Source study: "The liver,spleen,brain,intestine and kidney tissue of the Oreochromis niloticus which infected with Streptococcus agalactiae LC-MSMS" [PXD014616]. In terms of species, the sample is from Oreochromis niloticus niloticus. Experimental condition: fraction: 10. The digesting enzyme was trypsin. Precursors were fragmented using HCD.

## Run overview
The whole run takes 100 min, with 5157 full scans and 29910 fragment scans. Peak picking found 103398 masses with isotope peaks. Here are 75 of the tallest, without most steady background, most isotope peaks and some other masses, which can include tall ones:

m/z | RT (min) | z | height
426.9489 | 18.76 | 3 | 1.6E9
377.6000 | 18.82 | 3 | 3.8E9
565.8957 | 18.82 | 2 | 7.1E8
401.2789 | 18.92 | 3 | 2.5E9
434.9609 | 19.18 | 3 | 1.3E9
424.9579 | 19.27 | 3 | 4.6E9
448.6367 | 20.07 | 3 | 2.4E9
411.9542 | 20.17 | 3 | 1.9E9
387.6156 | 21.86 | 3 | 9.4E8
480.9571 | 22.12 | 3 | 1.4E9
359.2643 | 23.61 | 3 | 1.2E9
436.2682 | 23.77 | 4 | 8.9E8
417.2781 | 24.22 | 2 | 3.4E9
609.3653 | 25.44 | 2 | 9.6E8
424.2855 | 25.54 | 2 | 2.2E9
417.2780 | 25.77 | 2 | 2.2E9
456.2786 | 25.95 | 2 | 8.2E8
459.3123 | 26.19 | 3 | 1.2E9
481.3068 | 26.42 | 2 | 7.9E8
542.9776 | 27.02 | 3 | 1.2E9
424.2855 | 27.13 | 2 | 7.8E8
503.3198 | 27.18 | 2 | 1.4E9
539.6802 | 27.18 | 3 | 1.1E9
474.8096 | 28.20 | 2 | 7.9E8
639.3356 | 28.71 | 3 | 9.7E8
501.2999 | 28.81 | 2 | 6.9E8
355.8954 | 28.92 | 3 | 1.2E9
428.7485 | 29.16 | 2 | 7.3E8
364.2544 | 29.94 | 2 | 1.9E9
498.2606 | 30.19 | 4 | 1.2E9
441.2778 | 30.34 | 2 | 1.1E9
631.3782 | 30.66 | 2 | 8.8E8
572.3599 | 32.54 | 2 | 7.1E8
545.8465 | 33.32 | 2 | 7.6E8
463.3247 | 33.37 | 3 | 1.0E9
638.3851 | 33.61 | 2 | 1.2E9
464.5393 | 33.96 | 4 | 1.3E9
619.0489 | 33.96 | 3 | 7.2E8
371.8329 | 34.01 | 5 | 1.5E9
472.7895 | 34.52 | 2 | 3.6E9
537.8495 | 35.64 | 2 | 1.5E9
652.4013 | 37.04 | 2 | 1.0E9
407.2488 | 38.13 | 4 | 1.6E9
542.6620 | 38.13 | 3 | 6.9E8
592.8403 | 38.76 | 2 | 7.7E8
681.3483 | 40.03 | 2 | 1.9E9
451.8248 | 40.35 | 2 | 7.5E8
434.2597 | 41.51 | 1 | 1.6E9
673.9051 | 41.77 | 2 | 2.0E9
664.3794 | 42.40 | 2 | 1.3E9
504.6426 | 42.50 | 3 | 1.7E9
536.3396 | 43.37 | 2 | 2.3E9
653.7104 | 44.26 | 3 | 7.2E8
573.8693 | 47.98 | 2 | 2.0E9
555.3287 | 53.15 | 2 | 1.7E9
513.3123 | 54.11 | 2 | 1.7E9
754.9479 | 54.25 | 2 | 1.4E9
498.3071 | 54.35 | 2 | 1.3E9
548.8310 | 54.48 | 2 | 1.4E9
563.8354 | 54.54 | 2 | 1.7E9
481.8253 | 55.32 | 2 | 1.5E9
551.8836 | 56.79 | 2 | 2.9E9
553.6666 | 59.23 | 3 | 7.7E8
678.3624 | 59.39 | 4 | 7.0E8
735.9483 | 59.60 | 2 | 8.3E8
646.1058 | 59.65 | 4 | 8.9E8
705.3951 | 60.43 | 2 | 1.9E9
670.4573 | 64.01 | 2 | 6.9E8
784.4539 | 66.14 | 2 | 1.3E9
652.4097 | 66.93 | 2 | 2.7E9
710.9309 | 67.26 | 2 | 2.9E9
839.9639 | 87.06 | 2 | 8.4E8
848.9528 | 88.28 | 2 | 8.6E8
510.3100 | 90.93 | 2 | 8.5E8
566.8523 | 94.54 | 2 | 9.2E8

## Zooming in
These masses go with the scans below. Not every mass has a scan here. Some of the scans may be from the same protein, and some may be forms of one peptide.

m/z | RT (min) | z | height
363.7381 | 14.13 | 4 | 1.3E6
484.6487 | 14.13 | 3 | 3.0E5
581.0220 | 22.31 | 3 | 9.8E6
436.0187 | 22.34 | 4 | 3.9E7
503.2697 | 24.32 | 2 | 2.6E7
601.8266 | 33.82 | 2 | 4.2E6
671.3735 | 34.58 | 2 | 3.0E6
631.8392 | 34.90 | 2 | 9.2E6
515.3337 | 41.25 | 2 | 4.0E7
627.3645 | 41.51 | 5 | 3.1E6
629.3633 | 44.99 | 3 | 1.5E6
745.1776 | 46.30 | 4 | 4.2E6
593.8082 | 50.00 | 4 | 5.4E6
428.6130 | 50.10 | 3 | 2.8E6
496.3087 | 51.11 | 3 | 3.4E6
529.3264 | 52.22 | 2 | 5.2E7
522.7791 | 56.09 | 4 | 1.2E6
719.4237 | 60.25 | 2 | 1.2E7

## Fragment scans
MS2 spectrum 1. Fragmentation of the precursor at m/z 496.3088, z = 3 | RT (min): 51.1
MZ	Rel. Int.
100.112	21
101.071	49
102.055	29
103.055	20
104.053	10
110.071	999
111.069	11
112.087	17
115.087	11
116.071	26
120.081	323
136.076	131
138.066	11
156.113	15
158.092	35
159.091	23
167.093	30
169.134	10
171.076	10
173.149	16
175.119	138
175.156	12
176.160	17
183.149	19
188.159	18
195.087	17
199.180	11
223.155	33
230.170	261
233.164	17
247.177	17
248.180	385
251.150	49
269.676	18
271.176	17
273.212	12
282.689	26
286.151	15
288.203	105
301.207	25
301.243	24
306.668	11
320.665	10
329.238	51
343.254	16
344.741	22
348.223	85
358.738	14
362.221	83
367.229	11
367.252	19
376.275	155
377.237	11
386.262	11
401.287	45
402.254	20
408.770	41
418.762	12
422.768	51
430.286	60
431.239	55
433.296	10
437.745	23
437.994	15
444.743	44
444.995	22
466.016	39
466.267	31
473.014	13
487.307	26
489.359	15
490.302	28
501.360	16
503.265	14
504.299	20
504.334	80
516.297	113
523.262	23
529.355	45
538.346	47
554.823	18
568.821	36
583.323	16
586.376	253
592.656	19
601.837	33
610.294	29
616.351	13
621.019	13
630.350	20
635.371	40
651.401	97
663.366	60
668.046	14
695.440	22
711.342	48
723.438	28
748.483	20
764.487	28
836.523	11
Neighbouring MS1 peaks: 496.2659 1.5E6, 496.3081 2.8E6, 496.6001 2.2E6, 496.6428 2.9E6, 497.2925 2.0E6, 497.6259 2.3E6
Candidate: [+229.1629]-VTVGHLFQK[+229.1629] (0.99)
From: ABR activator of RhoGEF and GTPase (ABR, A0A669DM99)
Explained peaks:
- imm. Q, 101.071
- imm. H, 110.071
- imm. F, 120.081
- GH-CO internal, 167.093
- GH internal, 195.087
- HL-CO internal, 223.155
- cleaved tag, 230.170
- HL internal, 251.150
- a1, 301.243
- b1, 329.238
- b5++, 362.221
- y1, 376.275
- b6++, 418.762
- b2, 430.286
- y2-NH3, 487.307
- precursor-H2O+++, 490.302
- a3, 501.360
- y2, 504.334
- b3, 529.355
- b4, 586.376
- y3, 651.401
- a5, 695.440
- b5, 723.438
- y4, 764.487
- b6, 836.523

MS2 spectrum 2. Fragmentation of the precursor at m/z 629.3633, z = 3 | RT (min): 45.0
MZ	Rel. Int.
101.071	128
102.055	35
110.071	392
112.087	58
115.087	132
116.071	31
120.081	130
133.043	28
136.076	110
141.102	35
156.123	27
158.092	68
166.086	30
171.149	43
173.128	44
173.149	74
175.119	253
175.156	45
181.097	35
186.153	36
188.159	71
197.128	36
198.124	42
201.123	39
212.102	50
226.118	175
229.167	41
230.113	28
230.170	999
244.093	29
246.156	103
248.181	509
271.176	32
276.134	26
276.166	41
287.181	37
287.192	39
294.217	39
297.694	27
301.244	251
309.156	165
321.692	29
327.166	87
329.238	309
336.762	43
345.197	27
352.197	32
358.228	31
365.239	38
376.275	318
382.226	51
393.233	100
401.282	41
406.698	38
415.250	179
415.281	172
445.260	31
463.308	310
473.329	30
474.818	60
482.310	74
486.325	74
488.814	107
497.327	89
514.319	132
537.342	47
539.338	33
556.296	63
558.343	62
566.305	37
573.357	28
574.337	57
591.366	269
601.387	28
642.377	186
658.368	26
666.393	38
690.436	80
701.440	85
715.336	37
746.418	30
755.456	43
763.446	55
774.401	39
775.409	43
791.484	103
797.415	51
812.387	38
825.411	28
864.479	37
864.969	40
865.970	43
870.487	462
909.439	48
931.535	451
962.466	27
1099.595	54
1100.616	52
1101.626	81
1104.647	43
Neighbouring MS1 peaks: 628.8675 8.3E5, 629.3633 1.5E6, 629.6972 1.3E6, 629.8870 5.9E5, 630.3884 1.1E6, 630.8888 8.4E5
Candidate: [+229.1629]-GQVQLDPQTVQSK[+229.1629] (0.99)
From: ABR activator of RhoGEF and GTPase (ABR, A0A669DM99)
Explained peaks:
- imm. Q, 101.071
- cleaved tag, 230.170
- y3-H2O++, 287.181
- b1, 287.192
- PQT-H2O internal, 309.156
- PQT internal, 327.166
- y1, 376.275
- b2, 415.250
- y2, 463.308
- a3, 486.325
- b3, 514.319
- y3-H2O, 573.357
- y3-NH3, 574.337
- y3, 591.366
- b4, 642.377
- y4, 690.436
- b5, 755.456
- y5, 791.484
- b6, 870.487

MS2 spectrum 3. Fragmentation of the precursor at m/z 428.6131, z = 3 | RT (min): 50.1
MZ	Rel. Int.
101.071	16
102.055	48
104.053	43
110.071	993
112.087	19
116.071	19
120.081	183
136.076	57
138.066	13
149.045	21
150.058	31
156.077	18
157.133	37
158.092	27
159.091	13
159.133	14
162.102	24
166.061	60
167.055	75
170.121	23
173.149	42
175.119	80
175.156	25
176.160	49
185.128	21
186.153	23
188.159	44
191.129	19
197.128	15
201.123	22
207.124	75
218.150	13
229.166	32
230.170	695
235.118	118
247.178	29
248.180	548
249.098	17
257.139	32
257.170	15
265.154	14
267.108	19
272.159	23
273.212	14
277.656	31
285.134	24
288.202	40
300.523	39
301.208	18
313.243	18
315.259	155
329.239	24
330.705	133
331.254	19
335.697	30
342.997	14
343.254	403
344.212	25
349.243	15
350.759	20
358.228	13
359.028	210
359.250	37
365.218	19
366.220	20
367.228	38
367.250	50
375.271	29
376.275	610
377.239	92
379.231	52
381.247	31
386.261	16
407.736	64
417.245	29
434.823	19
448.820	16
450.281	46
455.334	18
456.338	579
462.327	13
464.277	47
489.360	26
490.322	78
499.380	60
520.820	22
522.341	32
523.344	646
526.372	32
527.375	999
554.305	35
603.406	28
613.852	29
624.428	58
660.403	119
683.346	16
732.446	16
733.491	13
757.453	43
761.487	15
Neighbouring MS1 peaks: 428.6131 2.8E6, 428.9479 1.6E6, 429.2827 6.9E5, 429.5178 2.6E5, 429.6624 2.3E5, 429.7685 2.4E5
Candidate: [+229.1629]-LLAPHFK[+229.1629] (0.99)
From: Zgc:162396 (zgc:162396, I3J9S9)
Explained peaks:
- imm. H, 110.071
- imm. F, 120.081
- LA-CO internal, 157.133
- LA internal, 185.128
- PH-CO internal, 207.124
- cleaved tag, 230.170
- PH internal, 235.118
- HF-CO internal, 257.139
- HF internal, 285.134
- a1, 315.259
- y3++, 330.705
- b1, 343.254
- y1-NH3, 359.250
- y1, 376.275
- y4++, 379.231
- b5++, 381.247
- b2, 456.338
- a3, 499.380
- y2, 523.344
- b3, 527.375
- b4, 624.428
- y3, 660.403
- a5, 733.491
- y4, 757.453
- b5, 761.487

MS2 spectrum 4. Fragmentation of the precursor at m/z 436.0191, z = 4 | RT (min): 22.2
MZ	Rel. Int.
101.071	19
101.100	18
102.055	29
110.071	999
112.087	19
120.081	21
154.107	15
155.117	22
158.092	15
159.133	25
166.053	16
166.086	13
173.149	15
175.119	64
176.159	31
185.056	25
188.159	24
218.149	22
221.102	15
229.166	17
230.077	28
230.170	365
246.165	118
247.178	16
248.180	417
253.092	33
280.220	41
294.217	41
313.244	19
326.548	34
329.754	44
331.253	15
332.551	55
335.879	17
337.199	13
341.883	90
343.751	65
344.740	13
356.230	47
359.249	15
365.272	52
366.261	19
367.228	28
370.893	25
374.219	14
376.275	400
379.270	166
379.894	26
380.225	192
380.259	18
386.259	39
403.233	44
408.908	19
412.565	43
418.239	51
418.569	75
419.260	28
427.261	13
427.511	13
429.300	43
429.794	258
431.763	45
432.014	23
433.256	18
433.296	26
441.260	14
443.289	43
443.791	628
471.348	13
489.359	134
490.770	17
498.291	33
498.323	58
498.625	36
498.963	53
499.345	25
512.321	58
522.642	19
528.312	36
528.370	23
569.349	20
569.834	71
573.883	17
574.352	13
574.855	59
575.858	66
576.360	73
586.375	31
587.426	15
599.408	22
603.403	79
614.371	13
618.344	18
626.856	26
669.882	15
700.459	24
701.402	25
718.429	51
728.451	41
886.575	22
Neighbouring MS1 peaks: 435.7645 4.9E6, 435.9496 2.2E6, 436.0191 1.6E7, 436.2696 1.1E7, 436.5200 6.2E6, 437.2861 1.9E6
Candidate: [+229.1629]-K[+229.1629]VAEHDNLK[+229.1629] (0.99)
From: Cellular retinoic acid-binding protein 1 (FABP2, I3JKX5)
Explained peaks:
- imm. E, 102.055
- imm. H, 110.071
- DN internal, 230.077
- cleaved tag, 230.170
- HD internal, 253.092
- b1++, 294.217
- b5+++, 341.883
- b2++, 343.751
- y1-NH3, 359.249
- y1, 376.275
- b3++, 379.270
- b6+++, 380.225
- b7+++, 418.239
- precursor-NH3++++, 431.763
- precursor-NH3++++ iso1, 432.014
- b4++, 443.791
- y2-H2O, 471.348
- y2, 489.359
- b5++, 512.321
- b6++, 569.834
- y3-NH3, 586.375
- b1, 587.426
- y3, 603.403
- b7-NH3++, 618.344
- b7++, 626.856
- y4-NH3, 701.402
- y4, 718.429
- b4, 886.575

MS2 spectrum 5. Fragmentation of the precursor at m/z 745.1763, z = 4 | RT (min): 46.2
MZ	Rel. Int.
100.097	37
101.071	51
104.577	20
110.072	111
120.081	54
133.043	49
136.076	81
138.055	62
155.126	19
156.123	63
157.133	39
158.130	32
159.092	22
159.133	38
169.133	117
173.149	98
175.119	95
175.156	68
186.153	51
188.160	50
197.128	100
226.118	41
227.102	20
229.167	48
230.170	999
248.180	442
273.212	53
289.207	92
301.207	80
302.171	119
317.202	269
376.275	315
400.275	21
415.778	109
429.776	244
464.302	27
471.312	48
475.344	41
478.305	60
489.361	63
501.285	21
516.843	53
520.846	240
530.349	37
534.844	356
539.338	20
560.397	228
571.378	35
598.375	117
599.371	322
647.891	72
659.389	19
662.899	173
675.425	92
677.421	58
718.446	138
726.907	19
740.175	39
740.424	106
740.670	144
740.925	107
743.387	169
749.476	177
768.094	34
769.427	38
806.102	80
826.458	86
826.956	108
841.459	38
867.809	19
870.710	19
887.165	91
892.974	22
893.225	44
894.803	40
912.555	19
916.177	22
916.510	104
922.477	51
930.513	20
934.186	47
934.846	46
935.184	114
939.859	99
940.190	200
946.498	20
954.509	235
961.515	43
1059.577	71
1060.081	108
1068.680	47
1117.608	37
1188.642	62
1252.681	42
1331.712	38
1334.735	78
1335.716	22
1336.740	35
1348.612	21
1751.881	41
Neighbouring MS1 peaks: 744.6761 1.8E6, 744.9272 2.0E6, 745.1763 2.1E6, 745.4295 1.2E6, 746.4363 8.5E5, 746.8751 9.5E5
Candidate: [+229.1629]-SPSK[+229.1629]PLPEQNDEYK[+229.1629]DALK[+229.1629] as its M+2 isotope (0.99)
From: Small RNA binding exonuclease protection factor La (SSB, A0A669B0A8)
Explained peaks:
- imm. Q, 101.071
- imm. Y, 136.076
- cleaved tag, 230.170
- a1, 289.207
- b1, 317.202
- y1, 376.275
- b4++, 429.776
- b5++, 478.305
- y2, 489.361
- b3, 501.285
- y5++, 516.843
- b6++, 534.844
- y3, 560.397
- y6++, 598.375
- b8++, 647.891
- y7++, 662.899
- y4, 675.425
- precursor-H2O++++, 740.175
- precursor-NH3++++, 740.424
- precursor-NH3++++ iso1, 740.670
- precursor-NH3++++ iso2, 740.925
- b15+++, 806.102
- b11++, 826.458
- b11++ iso1, 826.956
- y10++, 841.459
- y17+++, 887.165
- y12++, 954.509
- y14++, 1059.577
- y14++ iso1, 1060.081
- b6, 1068.680

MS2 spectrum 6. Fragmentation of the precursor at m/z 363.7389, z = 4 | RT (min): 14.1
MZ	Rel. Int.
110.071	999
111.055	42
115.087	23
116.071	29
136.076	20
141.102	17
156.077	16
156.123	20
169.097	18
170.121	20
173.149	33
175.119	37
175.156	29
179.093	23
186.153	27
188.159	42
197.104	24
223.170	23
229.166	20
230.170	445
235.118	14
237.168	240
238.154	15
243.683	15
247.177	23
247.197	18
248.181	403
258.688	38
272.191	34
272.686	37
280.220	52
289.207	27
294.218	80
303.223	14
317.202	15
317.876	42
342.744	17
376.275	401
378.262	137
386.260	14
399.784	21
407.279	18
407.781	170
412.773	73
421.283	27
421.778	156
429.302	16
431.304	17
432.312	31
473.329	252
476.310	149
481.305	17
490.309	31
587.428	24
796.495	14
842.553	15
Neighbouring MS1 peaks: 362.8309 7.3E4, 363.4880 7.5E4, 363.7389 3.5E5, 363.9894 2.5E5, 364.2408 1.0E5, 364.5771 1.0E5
Candidate: [+229.1629]-K[+229.1629]PASHPK[+229.1629] (0.98)
From: H1.0 linker histone (LOC100699085, A0A669BKT5)
Explained peaks:
- imm. H, 110.071
- PA-CO internal, 141.102
- PA internal, 169.097
- cleaved tag, 230.170
- HP internal, 235.118
- y2++, 237.168
- b1++, 294.218
- b2++, 342.744
- y1, 376.275
- b3++, 378.262
- b4-H2O++, 412.773
- b4++, 421.778
- y2, 473.329
- b5-H2O++, 481.305
- b5++, 490.309
- b1, 587.428
- b4, 842.553

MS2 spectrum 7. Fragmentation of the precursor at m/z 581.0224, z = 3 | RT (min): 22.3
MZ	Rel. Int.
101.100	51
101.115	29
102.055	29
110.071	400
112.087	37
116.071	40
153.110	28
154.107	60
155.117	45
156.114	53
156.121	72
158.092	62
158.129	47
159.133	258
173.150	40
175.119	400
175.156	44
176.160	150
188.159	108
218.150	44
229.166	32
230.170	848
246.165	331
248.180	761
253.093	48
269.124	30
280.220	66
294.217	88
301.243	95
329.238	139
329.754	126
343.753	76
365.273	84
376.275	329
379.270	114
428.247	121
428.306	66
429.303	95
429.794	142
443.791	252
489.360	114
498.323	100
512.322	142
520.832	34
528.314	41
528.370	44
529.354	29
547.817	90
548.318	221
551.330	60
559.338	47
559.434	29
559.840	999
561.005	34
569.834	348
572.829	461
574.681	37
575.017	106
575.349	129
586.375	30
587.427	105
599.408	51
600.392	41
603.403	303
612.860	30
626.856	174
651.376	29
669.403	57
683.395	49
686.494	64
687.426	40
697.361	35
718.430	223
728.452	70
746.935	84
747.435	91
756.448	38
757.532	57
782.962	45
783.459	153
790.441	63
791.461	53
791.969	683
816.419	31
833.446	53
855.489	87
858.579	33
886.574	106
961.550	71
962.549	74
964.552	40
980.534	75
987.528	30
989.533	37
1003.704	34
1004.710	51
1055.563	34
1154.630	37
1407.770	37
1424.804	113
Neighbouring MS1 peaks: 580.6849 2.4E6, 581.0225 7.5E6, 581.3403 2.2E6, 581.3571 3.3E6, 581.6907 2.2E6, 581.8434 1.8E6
The same neutral mass as scan 4, at another charge and at about the same time. Shared peaks include scan 4's b4++, b5++, b6++, b7++, y1, y2, y3 and y4.
Candidate: [+229.1629]-K[+229.1629]VAEHDNLK[+229.1629] (0.99)
From: Cellular retinoic acid-binding protein 1 (FABP2, I3JKX5)
Explained peaks:
- imm. E, 102.055
- imm. H, 110.071
- cleaved tag, 230.170
- b1++, 294.217
- b2++, 343.753
- y1, 376.275
- b3++, 379.270
- y5++, 428.247
- b4++, 443.791
- y2, 489.360
- b5++, 512.322
- a1, 559.434
- b6++, 569.834
- precursor-H2O+++, 575.017
- precursor-NH3+++, 575.349
- y3-NH3, 586.375
- b1, 587.427
- y3, 603.403
- b7++, 626.856
- b8++, 683.395
- b2, 686.494
- y4, 718.430
- b3, 757.532
- y5, 855.489
- a4, 858.579
- b4, 886.574
- y7, 1055.563
- y8, 1154.630

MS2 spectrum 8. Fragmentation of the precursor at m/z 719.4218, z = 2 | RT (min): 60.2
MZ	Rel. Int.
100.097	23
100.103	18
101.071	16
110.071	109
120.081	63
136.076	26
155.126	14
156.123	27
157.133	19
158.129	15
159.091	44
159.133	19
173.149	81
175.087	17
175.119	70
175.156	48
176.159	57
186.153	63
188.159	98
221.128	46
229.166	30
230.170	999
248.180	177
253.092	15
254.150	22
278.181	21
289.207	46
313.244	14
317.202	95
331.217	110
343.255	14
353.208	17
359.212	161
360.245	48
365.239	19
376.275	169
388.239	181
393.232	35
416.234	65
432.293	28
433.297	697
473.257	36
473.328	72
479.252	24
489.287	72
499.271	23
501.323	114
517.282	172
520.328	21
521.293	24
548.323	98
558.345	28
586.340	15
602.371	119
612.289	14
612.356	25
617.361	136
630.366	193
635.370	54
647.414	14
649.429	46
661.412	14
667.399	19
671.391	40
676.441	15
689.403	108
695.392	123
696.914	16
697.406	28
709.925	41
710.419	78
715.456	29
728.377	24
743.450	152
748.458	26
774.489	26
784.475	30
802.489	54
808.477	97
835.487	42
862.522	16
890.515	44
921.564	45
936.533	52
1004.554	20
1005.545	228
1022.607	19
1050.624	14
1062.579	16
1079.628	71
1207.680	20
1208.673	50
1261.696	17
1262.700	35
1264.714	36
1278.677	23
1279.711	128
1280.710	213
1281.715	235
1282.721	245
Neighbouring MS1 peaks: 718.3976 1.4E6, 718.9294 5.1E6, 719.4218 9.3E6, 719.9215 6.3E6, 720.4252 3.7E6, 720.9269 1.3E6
Candidate: [+229.1629]-EGTLLFDGK[+229.1629] (0.99)
From: Small RNA binding exonuclease protection factor La (SSB, A0A669B0A8)
Explained peaks:
- imm. F, 120.081
- cleaved tag, 230.170
- a1, 331.217
- b1, 359.212
- y1, 376.275
- a2, 388.239
- b2, 416.234
- y2, 433.297
- a3, 489.287
- b3-H2O, 499.271
- b3, 517.282
- y3, 548.323
- a4, 602.371
- b4-H2O, 612.356
- b4, 630.366
- y4, 695.392
- precursor-H2O++, 710.419
- a5, 715.456
- b5, 743.450
- y5, 808.477
- a6, 862.522
- b6, 890.515
- y6, 921.564
- b7, 1005.545
- y7, 1022.607
- y8, 1079.628

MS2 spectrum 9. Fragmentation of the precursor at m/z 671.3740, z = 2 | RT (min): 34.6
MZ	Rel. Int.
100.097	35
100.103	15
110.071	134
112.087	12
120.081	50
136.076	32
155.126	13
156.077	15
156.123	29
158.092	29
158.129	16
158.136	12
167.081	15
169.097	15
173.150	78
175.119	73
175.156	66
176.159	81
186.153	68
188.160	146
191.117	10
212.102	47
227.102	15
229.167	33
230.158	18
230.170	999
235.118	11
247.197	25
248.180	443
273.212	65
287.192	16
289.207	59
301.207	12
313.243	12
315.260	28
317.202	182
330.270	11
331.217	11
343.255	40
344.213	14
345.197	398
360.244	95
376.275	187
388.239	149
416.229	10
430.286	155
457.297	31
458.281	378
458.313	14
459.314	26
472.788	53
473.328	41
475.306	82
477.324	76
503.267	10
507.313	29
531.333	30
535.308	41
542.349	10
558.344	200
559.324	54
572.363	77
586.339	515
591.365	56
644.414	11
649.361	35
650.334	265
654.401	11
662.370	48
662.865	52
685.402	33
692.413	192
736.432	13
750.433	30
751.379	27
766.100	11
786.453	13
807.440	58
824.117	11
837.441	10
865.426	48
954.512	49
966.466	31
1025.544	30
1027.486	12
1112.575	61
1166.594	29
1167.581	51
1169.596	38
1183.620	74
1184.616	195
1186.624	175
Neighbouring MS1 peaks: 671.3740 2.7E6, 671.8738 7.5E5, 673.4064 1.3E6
Candidate: [+229.1629]-SAFDTNTK[+229.1629] (0.99)
From: ABR activator of RhoGEF and GTPase (ABR, A0A669DM99)
Explained peaks:
- imm. F, 120.081
- cleaved tag, 230.170
- a1, 289.207
- b1, 317.202
- a2, 360.244
- y1, 376.275
- b2, 388.239
- y2-H2O, 459.314
- y2, 477.324
- a3, 507.313
- b3, 535.308
- y3, 591.365
- b4, 650.334
- precursor-H2O++, 662.370
- precursor-NH3++, 662.865
- y4, 692.413
- b5, 751.379
- y5, 807.440
- b6, 865.426
- y6, 954.512
- b7, 966.466
- y7, 1025.544

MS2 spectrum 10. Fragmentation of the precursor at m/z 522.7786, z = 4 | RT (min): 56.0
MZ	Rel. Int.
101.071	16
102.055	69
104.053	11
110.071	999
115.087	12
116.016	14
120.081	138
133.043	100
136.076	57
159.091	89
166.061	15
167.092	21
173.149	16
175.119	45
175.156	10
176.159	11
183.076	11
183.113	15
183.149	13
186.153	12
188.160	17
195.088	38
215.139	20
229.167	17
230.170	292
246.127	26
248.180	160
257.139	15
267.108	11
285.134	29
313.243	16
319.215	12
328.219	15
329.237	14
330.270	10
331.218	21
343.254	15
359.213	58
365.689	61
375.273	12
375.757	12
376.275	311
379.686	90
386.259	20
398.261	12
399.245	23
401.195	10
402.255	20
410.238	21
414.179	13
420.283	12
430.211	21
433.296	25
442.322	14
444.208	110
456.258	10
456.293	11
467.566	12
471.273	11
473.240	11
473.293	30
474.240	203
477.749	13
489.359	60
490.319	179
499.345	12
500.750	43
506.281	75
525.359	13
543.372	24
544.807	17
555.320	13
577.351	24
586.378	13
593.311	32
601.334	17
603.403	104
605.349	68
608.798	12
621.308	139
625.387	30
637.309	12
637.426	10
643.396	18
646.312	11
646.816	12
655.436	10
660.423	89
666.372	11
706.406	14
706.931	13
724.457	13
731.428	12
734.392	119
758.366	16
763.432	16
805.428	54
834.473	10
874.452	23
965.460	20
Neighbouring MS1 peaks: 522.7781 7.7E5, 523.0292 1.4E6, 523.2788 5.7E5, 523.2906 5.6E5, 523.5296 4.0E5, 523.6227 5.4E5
Candidate: [+229.1629]-EDFHELFSGHGNIK[+229.1629] (0.99)
From: Small RNA binding exonuclease protection factor La (SSB, A0A669B0A8)
Explained peaks:
- imm. E, 102.055
- imm. H, 110.071
- imm. F, 120.081
- GH-CO internal, 167.092
- GH internal, 195.088
- cleaved tag, 230.170
- FH-CO internal, 257.139
- HE internal, 267.108
- FH internal, 285.134
- a1, 331.218
- b1, 359.213
- y1, 376.275
- b4++, 379.686
- y5++, 399.245
- FHE internal, 414.179
- b5++, 444.208
- y7++, 471.273
- b2, 474.240
- y2, 489.359
- b6++, 500.750
- y8++, 544.807
- y3-NH3, 586.378
- a3, 593.311
- y3, 603.403
- b8-H2O++, 608.798
- b3, 621.308
- b9-H2O++, 637.309
- y4-NH3, 643.396
- b9++, 646.312
- b9++ iso1, 646.816
- y4, 660.423
- y11++, 734.392
- b4, 758.366

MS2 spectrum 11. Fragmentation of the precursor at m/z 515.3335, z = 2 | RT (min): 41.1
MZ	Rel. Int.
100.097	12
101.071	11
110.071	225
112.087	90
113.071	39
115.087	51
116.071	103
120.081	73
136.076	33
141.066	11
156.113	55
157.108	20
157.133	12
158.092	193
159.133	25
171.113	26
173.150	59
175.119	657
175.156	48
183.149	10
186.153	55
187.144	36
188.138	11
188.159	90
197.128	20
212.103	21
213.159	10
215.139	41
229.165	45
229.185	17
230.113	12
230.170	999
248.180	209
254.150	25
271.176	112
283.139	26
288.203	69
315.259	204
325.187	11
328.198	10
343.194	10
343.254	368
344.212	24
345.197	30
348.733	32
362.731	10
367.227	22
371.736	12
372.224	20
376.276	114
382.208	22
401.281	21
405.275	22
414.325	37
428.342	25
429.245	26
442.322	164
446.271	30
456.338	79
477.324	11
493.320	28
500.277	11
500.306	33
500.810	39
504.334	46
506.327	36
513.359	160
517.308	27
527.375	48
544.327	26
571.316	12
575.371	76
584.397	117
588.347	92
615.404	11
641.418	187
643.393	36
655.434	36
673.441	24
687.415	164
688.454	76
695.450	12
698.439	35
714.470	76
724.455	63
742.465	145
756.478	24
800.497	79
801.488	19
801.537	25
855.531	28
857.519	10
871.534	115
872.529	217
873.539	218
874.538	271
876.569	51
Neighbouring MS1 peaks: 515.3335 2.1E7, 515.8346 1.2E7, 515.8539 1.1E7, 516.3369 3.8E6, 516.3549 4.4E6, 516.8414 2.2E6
Candidate: [+229.1629]-LVAAGTLR (0.95)
From: H1.0 linker histone (LOC100699085, A0A669BKT5)
Explained peaks:
- imm. R-NH3, 112.087
- y1-H2O, 157.108
- y1-NH3, 158.092
- y1, 175.119
- AGT-H2O internal, 212.103
- AGT internal, 230.113
- cleaved tag, 230.170
- y2-NH3, 271.176
- y2, 288.203
- a1, 315.259
- AGTL internal, 343.194
- b1, 343.254
- y7++, 344.212
- y3-NH3, 372.224
- a2, 414.325
- y4-NH3, 429.245
- b2, 442.322
- y4, 446.271
- y5-NH3, 500.277
- precursor-H2O++, 506.327
- b3, 513.359
- y5, 517.308
- y6-NH3, 571.316
- b4, 584.397
- y6, 588.347
- b5, 641.418
- y7, 687.415
- a6, 714.470
- b6-H2O, 724.455
- b6, 742.465

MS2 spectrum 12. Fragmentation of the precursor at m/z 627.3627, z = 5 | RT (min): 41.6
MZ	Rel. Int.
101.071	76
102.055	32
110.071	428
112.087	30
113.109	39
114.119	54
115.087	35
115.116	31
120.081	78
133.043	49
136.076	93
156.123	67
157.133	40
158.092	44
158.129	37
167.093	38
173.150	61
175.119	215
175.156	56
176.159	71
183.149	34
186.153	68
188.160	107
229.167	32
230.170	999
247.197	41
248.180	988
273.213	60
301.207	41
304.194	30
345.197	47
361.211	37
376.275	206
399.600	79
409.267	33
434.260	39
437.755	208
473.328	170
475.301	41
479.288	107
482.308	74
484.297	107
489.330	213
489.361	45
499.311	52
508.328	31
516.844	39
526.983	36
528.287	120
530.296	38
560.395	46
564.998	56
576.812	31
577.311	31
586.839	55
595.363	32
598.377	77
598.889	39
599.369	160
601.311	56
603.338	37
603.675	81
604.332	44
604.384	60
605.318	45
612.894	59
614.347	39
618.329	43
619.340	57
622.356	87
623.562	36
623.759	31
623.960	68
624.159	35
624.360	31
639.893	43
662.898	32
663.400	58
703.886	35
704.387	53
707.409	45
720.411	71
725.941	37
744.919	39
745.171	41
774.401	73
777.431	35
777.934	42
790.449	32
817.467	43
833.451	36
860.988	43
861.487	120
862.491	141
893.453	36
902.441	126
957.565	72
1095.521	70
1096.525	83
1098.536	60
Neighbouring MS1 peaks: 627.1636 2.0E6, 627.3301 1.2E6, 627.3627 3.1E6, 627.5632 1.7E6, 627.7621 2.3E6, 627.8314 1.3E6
Candidate: [+229.1629]-RSPSK[+229.1629]PLPEQNDEYK[+229.1629]DALK[+229.1629] as its M+1 isotope (0.85)
From: Small RNA binding exonuclease protection factor La (SSB, A0A669B0A8)
Explained peaks:
- imm. Q, 101.071
- imm. E, 102.055
- imm. R-NH3, 112.087
- imm. Y, 136.076
- cleaved tag, 230.170
- y1, 376.275
- b9+++, 484.297
- y2, 489.361
- b5-NH3++, 499.311
- y5-NH3++, 508.328
- y5++, 516.844
- b10+++, 526.983
- y3, 560.395
- b11+++, 564.998
- y6++, 598.377
- b12+++, 603.338
- b12+++ iso1, 603.675
- b7-NH3++, 604.384
- b7++, 612.894
- precursor-H2O^5, 623.562
- precursor-NH3^5, 623.759
- precursor-NH3^5 iso1, 623.960
- precursor-NH3^5 iso2, 624.159
- precursor-NH3^5 iso3, 624.360
- y7++, 662.898
- y7++ iso1, 663.400
- y8++, 720.411
- b9++, 725.941
- y9++, 777.431
- y9++ iso1, 777.934

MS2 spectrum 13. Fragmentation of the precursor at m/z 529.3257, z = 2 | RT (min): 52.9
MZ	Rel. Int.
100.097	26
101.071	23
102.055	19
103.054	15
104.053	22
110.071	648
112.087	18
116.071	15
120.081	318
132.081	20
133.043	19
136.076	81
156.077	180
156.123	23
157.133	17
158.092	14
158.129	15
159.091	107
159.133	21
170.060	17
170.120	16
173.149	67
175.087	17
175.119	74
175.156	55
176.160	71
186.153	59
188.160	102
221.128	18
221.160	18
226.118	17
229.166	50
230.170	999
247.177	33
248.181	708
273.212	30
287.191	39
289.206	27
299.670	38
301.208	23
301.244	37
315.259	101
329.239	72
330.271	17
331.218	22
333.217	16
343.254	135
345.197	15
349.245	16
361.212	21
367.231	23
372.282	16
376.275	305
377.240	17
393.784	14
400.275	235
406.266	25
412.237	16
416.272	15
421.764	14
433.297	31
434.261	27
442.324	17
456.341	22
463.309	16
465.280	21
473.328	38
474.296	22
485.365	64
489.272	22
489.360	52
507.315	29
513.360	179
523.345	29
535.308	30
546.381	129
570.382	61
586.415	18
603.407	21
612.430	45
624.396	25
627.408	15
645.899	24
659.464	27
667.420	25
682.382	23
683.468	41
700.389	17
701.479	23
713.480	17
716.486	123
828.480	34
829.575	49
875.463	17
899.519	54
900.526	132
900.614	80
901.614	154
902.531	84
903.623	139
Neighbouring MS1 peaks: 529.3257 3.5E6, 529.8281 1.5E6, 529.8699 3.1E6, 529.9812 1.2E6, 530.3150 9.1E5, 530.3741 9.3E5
Candidate: no reliable match

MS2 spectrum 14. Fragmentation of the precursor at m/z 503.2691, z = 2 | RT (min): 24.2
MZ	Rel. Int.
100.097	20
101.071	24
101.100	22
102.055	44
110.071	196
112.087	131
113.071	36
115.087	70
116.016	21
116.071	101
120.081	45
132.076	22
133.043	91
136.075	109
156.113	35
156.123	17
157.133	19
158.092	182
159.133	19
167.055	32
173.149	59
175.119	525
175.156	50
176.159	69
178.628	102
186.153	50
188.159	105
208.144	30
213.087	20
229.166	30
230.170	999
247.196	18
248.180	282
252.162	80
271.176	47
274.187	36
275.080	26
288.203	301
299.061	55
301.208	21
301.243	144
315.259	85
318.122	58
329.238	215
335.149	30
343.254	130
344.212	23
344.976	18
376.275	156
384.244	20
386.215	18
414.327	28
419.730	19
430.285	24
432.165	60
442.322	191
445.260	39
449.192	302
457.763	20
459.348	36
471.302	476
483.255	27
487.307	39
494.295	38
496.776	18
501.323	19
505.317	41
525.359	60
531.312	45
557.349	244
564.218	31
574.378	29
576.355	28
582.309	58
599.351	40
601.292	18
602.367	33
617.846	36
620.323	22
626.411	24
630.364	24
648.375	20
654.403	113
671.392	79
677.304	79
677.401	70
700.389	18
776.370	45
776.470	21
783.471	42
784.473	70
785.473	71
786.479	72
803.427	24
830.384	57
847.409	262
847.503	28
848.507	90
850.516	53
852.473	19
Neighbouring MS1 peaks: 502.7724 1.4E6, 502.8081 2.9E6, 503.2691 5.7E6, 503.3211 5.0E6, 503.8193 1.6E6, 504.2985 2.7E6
Candidate: [+229.1629]-LVDGGC[+57.0215]R (0.50)
From: PI-PLC X domain-containing protein 1 (LOC100710853, I3K311), if the peptide is right
Explained peaks:
- imm. R-NH3, 112.087
- imm. C(cam), 133.043
- y1-NH3, 158.092
- y1, 175.119
- cleaved tag, 230.170
- GGC[+57.0215] internal, 275.080
- a1, 315.259
- y2-NH3, 318.122
- y2, 335.149
- b1, 343.254
- a2, 414.327
- y4-NH3, 432.165
- b2, 442.322
- y4, 449.192
- b3, 557.349
- y5, 564.218
- b5, 671.392

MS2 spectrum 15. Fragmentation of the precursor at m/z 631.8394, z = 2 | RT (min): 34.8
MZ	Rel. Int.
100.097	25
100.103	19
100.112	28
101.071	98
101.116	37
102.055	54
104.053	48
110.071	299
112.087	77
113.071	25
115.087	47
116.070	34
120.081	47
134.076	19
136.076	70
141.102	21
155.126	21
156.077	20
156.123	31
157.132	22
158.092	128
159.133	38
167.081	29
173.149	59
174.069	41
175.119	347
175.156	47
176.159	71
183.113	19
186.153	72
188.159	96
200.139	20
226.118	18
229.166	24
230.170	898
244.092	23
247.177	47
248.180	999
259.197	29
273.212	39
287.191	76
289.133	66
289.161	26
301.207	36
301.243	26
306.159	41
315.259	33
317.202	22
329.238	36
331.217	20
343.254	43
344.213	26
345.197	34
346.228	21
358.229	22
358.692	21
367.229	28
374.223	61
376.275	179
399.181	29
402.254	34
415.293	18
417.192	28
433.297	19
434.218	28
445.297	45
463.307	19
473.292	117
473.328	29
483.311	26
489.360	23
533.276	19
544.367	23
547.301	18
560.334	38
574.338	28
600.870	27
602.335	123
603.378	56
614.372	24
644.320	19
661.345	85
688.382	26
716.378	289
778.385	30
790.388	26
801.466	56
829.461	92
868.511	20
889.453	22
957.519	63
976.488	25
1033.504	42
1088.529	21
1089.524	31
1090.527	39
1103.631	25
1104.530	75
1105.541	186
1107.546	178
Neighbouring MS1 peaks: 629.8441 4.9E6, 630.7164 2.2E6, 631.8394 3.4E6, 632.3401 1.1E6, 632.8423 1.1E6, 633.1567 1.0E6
Candidate: [+229.1629]-GSVENIQMR (0.99)
From: Small RNA binding exonuclease protection factor La (SSB, A0A669B0A8)
Explained peaks:
- imm. Q, 101.071
- imm. E, 102.055
- imm. M, 104.053
- imm. R-NH3, 112.087
- y1-NH3, 158.092
- y1, 175.119
- cleaved tag, 230.170
- a1, 259.197
- b1, 287.191
- y2-NH3, 289.133
- y2, 306.159
- a2, 346.228
- b2, 374.223
- y3-NH3, 417.192
- y3, 434.218
- a3, 445.297
- b3, 473.292
- y4, 547.301
- a4, 574.338
- b4, 602.335
- y5-NH3, 644.320
- y5, 661.345
- a5, 688.382
- b5, 716.378
- y6, 790.388
- a6, 801.466
- b6, 829.461
- y7, 889.453
- b7, 957.519
- y8, 976.488

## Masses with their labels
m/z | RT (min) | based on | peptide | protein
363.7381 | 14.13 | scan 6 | [+229.1629]-K[+229.1629]PASHPK[+229.1629] | H1.0 linker histone (A0A669BKT5)
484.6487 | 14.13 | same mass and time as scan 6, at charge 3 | [+229.1629]-K[+229.1629]PASHPK[+229.1629] | H1.0 linker histone (A0A669BKT5)
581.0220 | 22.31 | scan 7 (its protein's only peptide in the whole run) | [+229.1629]-K[+229.1629]VAEHDNLK[+229.1629] | FABP2 (rests on one peptide)
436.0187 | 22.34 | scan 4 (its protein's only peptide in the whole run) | [+229.1629]-K[+229.1629]VAEHDNLK[+229.1629] | FABP2 (rests on one peptide)
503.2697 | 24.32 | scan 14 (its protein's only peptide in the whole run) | [+229.1629]-LVDGGC[+57.0215]R (uncertain) | PI-PLC X domain-containing protein 1 (I3K311), if the peptide is right (rests on one peptide)
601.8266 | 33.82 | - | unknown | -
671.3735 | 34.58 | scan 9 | [+229.1629]-SAFDTNTK[+229.1629] | ABR
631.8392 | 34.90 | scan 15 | [+229.1629]-GSVENIQMR | SSB
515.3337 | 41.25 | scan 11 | [+229.1629]-LVAAGTLR | H1.0 linker histone (A0A669BKT5)
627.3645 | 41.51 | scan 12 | [+229.1629]-RSPSK[+229.1629]PLPEQNDEYK[+229.1629]DALK[+229.1629] as its M+1 isotope | SSB
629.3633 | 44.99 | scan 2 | [+229.1629]-GQVQLDPQTVQSK[+229.1629] | ABR
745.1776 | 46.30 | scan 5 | [+229.1629]-SPSK[+229.1629]PLPEQNDEYK[+229.1629]DALK[+229.1629] as its M+2 isotope | SSB
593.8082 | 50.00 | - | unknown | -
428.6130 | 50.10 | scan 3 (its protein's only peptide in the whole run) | [+229.1629]-LLAPHFK[+229.1629] | Zgc:162396 (I3J9S9) (rests on one peptide)
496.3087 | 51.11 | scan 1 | [+229.1629]-VTVGHLFQK[+229.1629] | ABR
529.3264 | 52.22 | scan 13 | unknown | -
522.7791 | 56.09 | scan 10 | [+229.1629]-EDFHELFSGHGNIK[+229.1629] | SSB
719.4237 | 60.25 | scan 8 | [+229.1629]-EGTLLFDGK[+229.1629] | SSB

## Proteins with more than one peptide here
- Scans 1, 2 and 9: 3 peptides of ABR activator of RhoGEF and GTPase (ABR, A0A669DM99). These scans cover residues 416-424, 842-854 and 944-951 of its 1109 residues.
- Scans 5, 8, 10, 12 and 15: 5 peptides of Small RNA binding exonuclease protection factor La (SSB, A0A669B0A8). These scans cover residues 89-107, 133-141, 246-259 and 269-277 of its 380 residues.
- Scans 6 and 11: 2 peptides of H1.0 linker histone (LOC100699085, A0A669BKT5). These scans cover residues 19-25 and 73-80 of its 168 residues.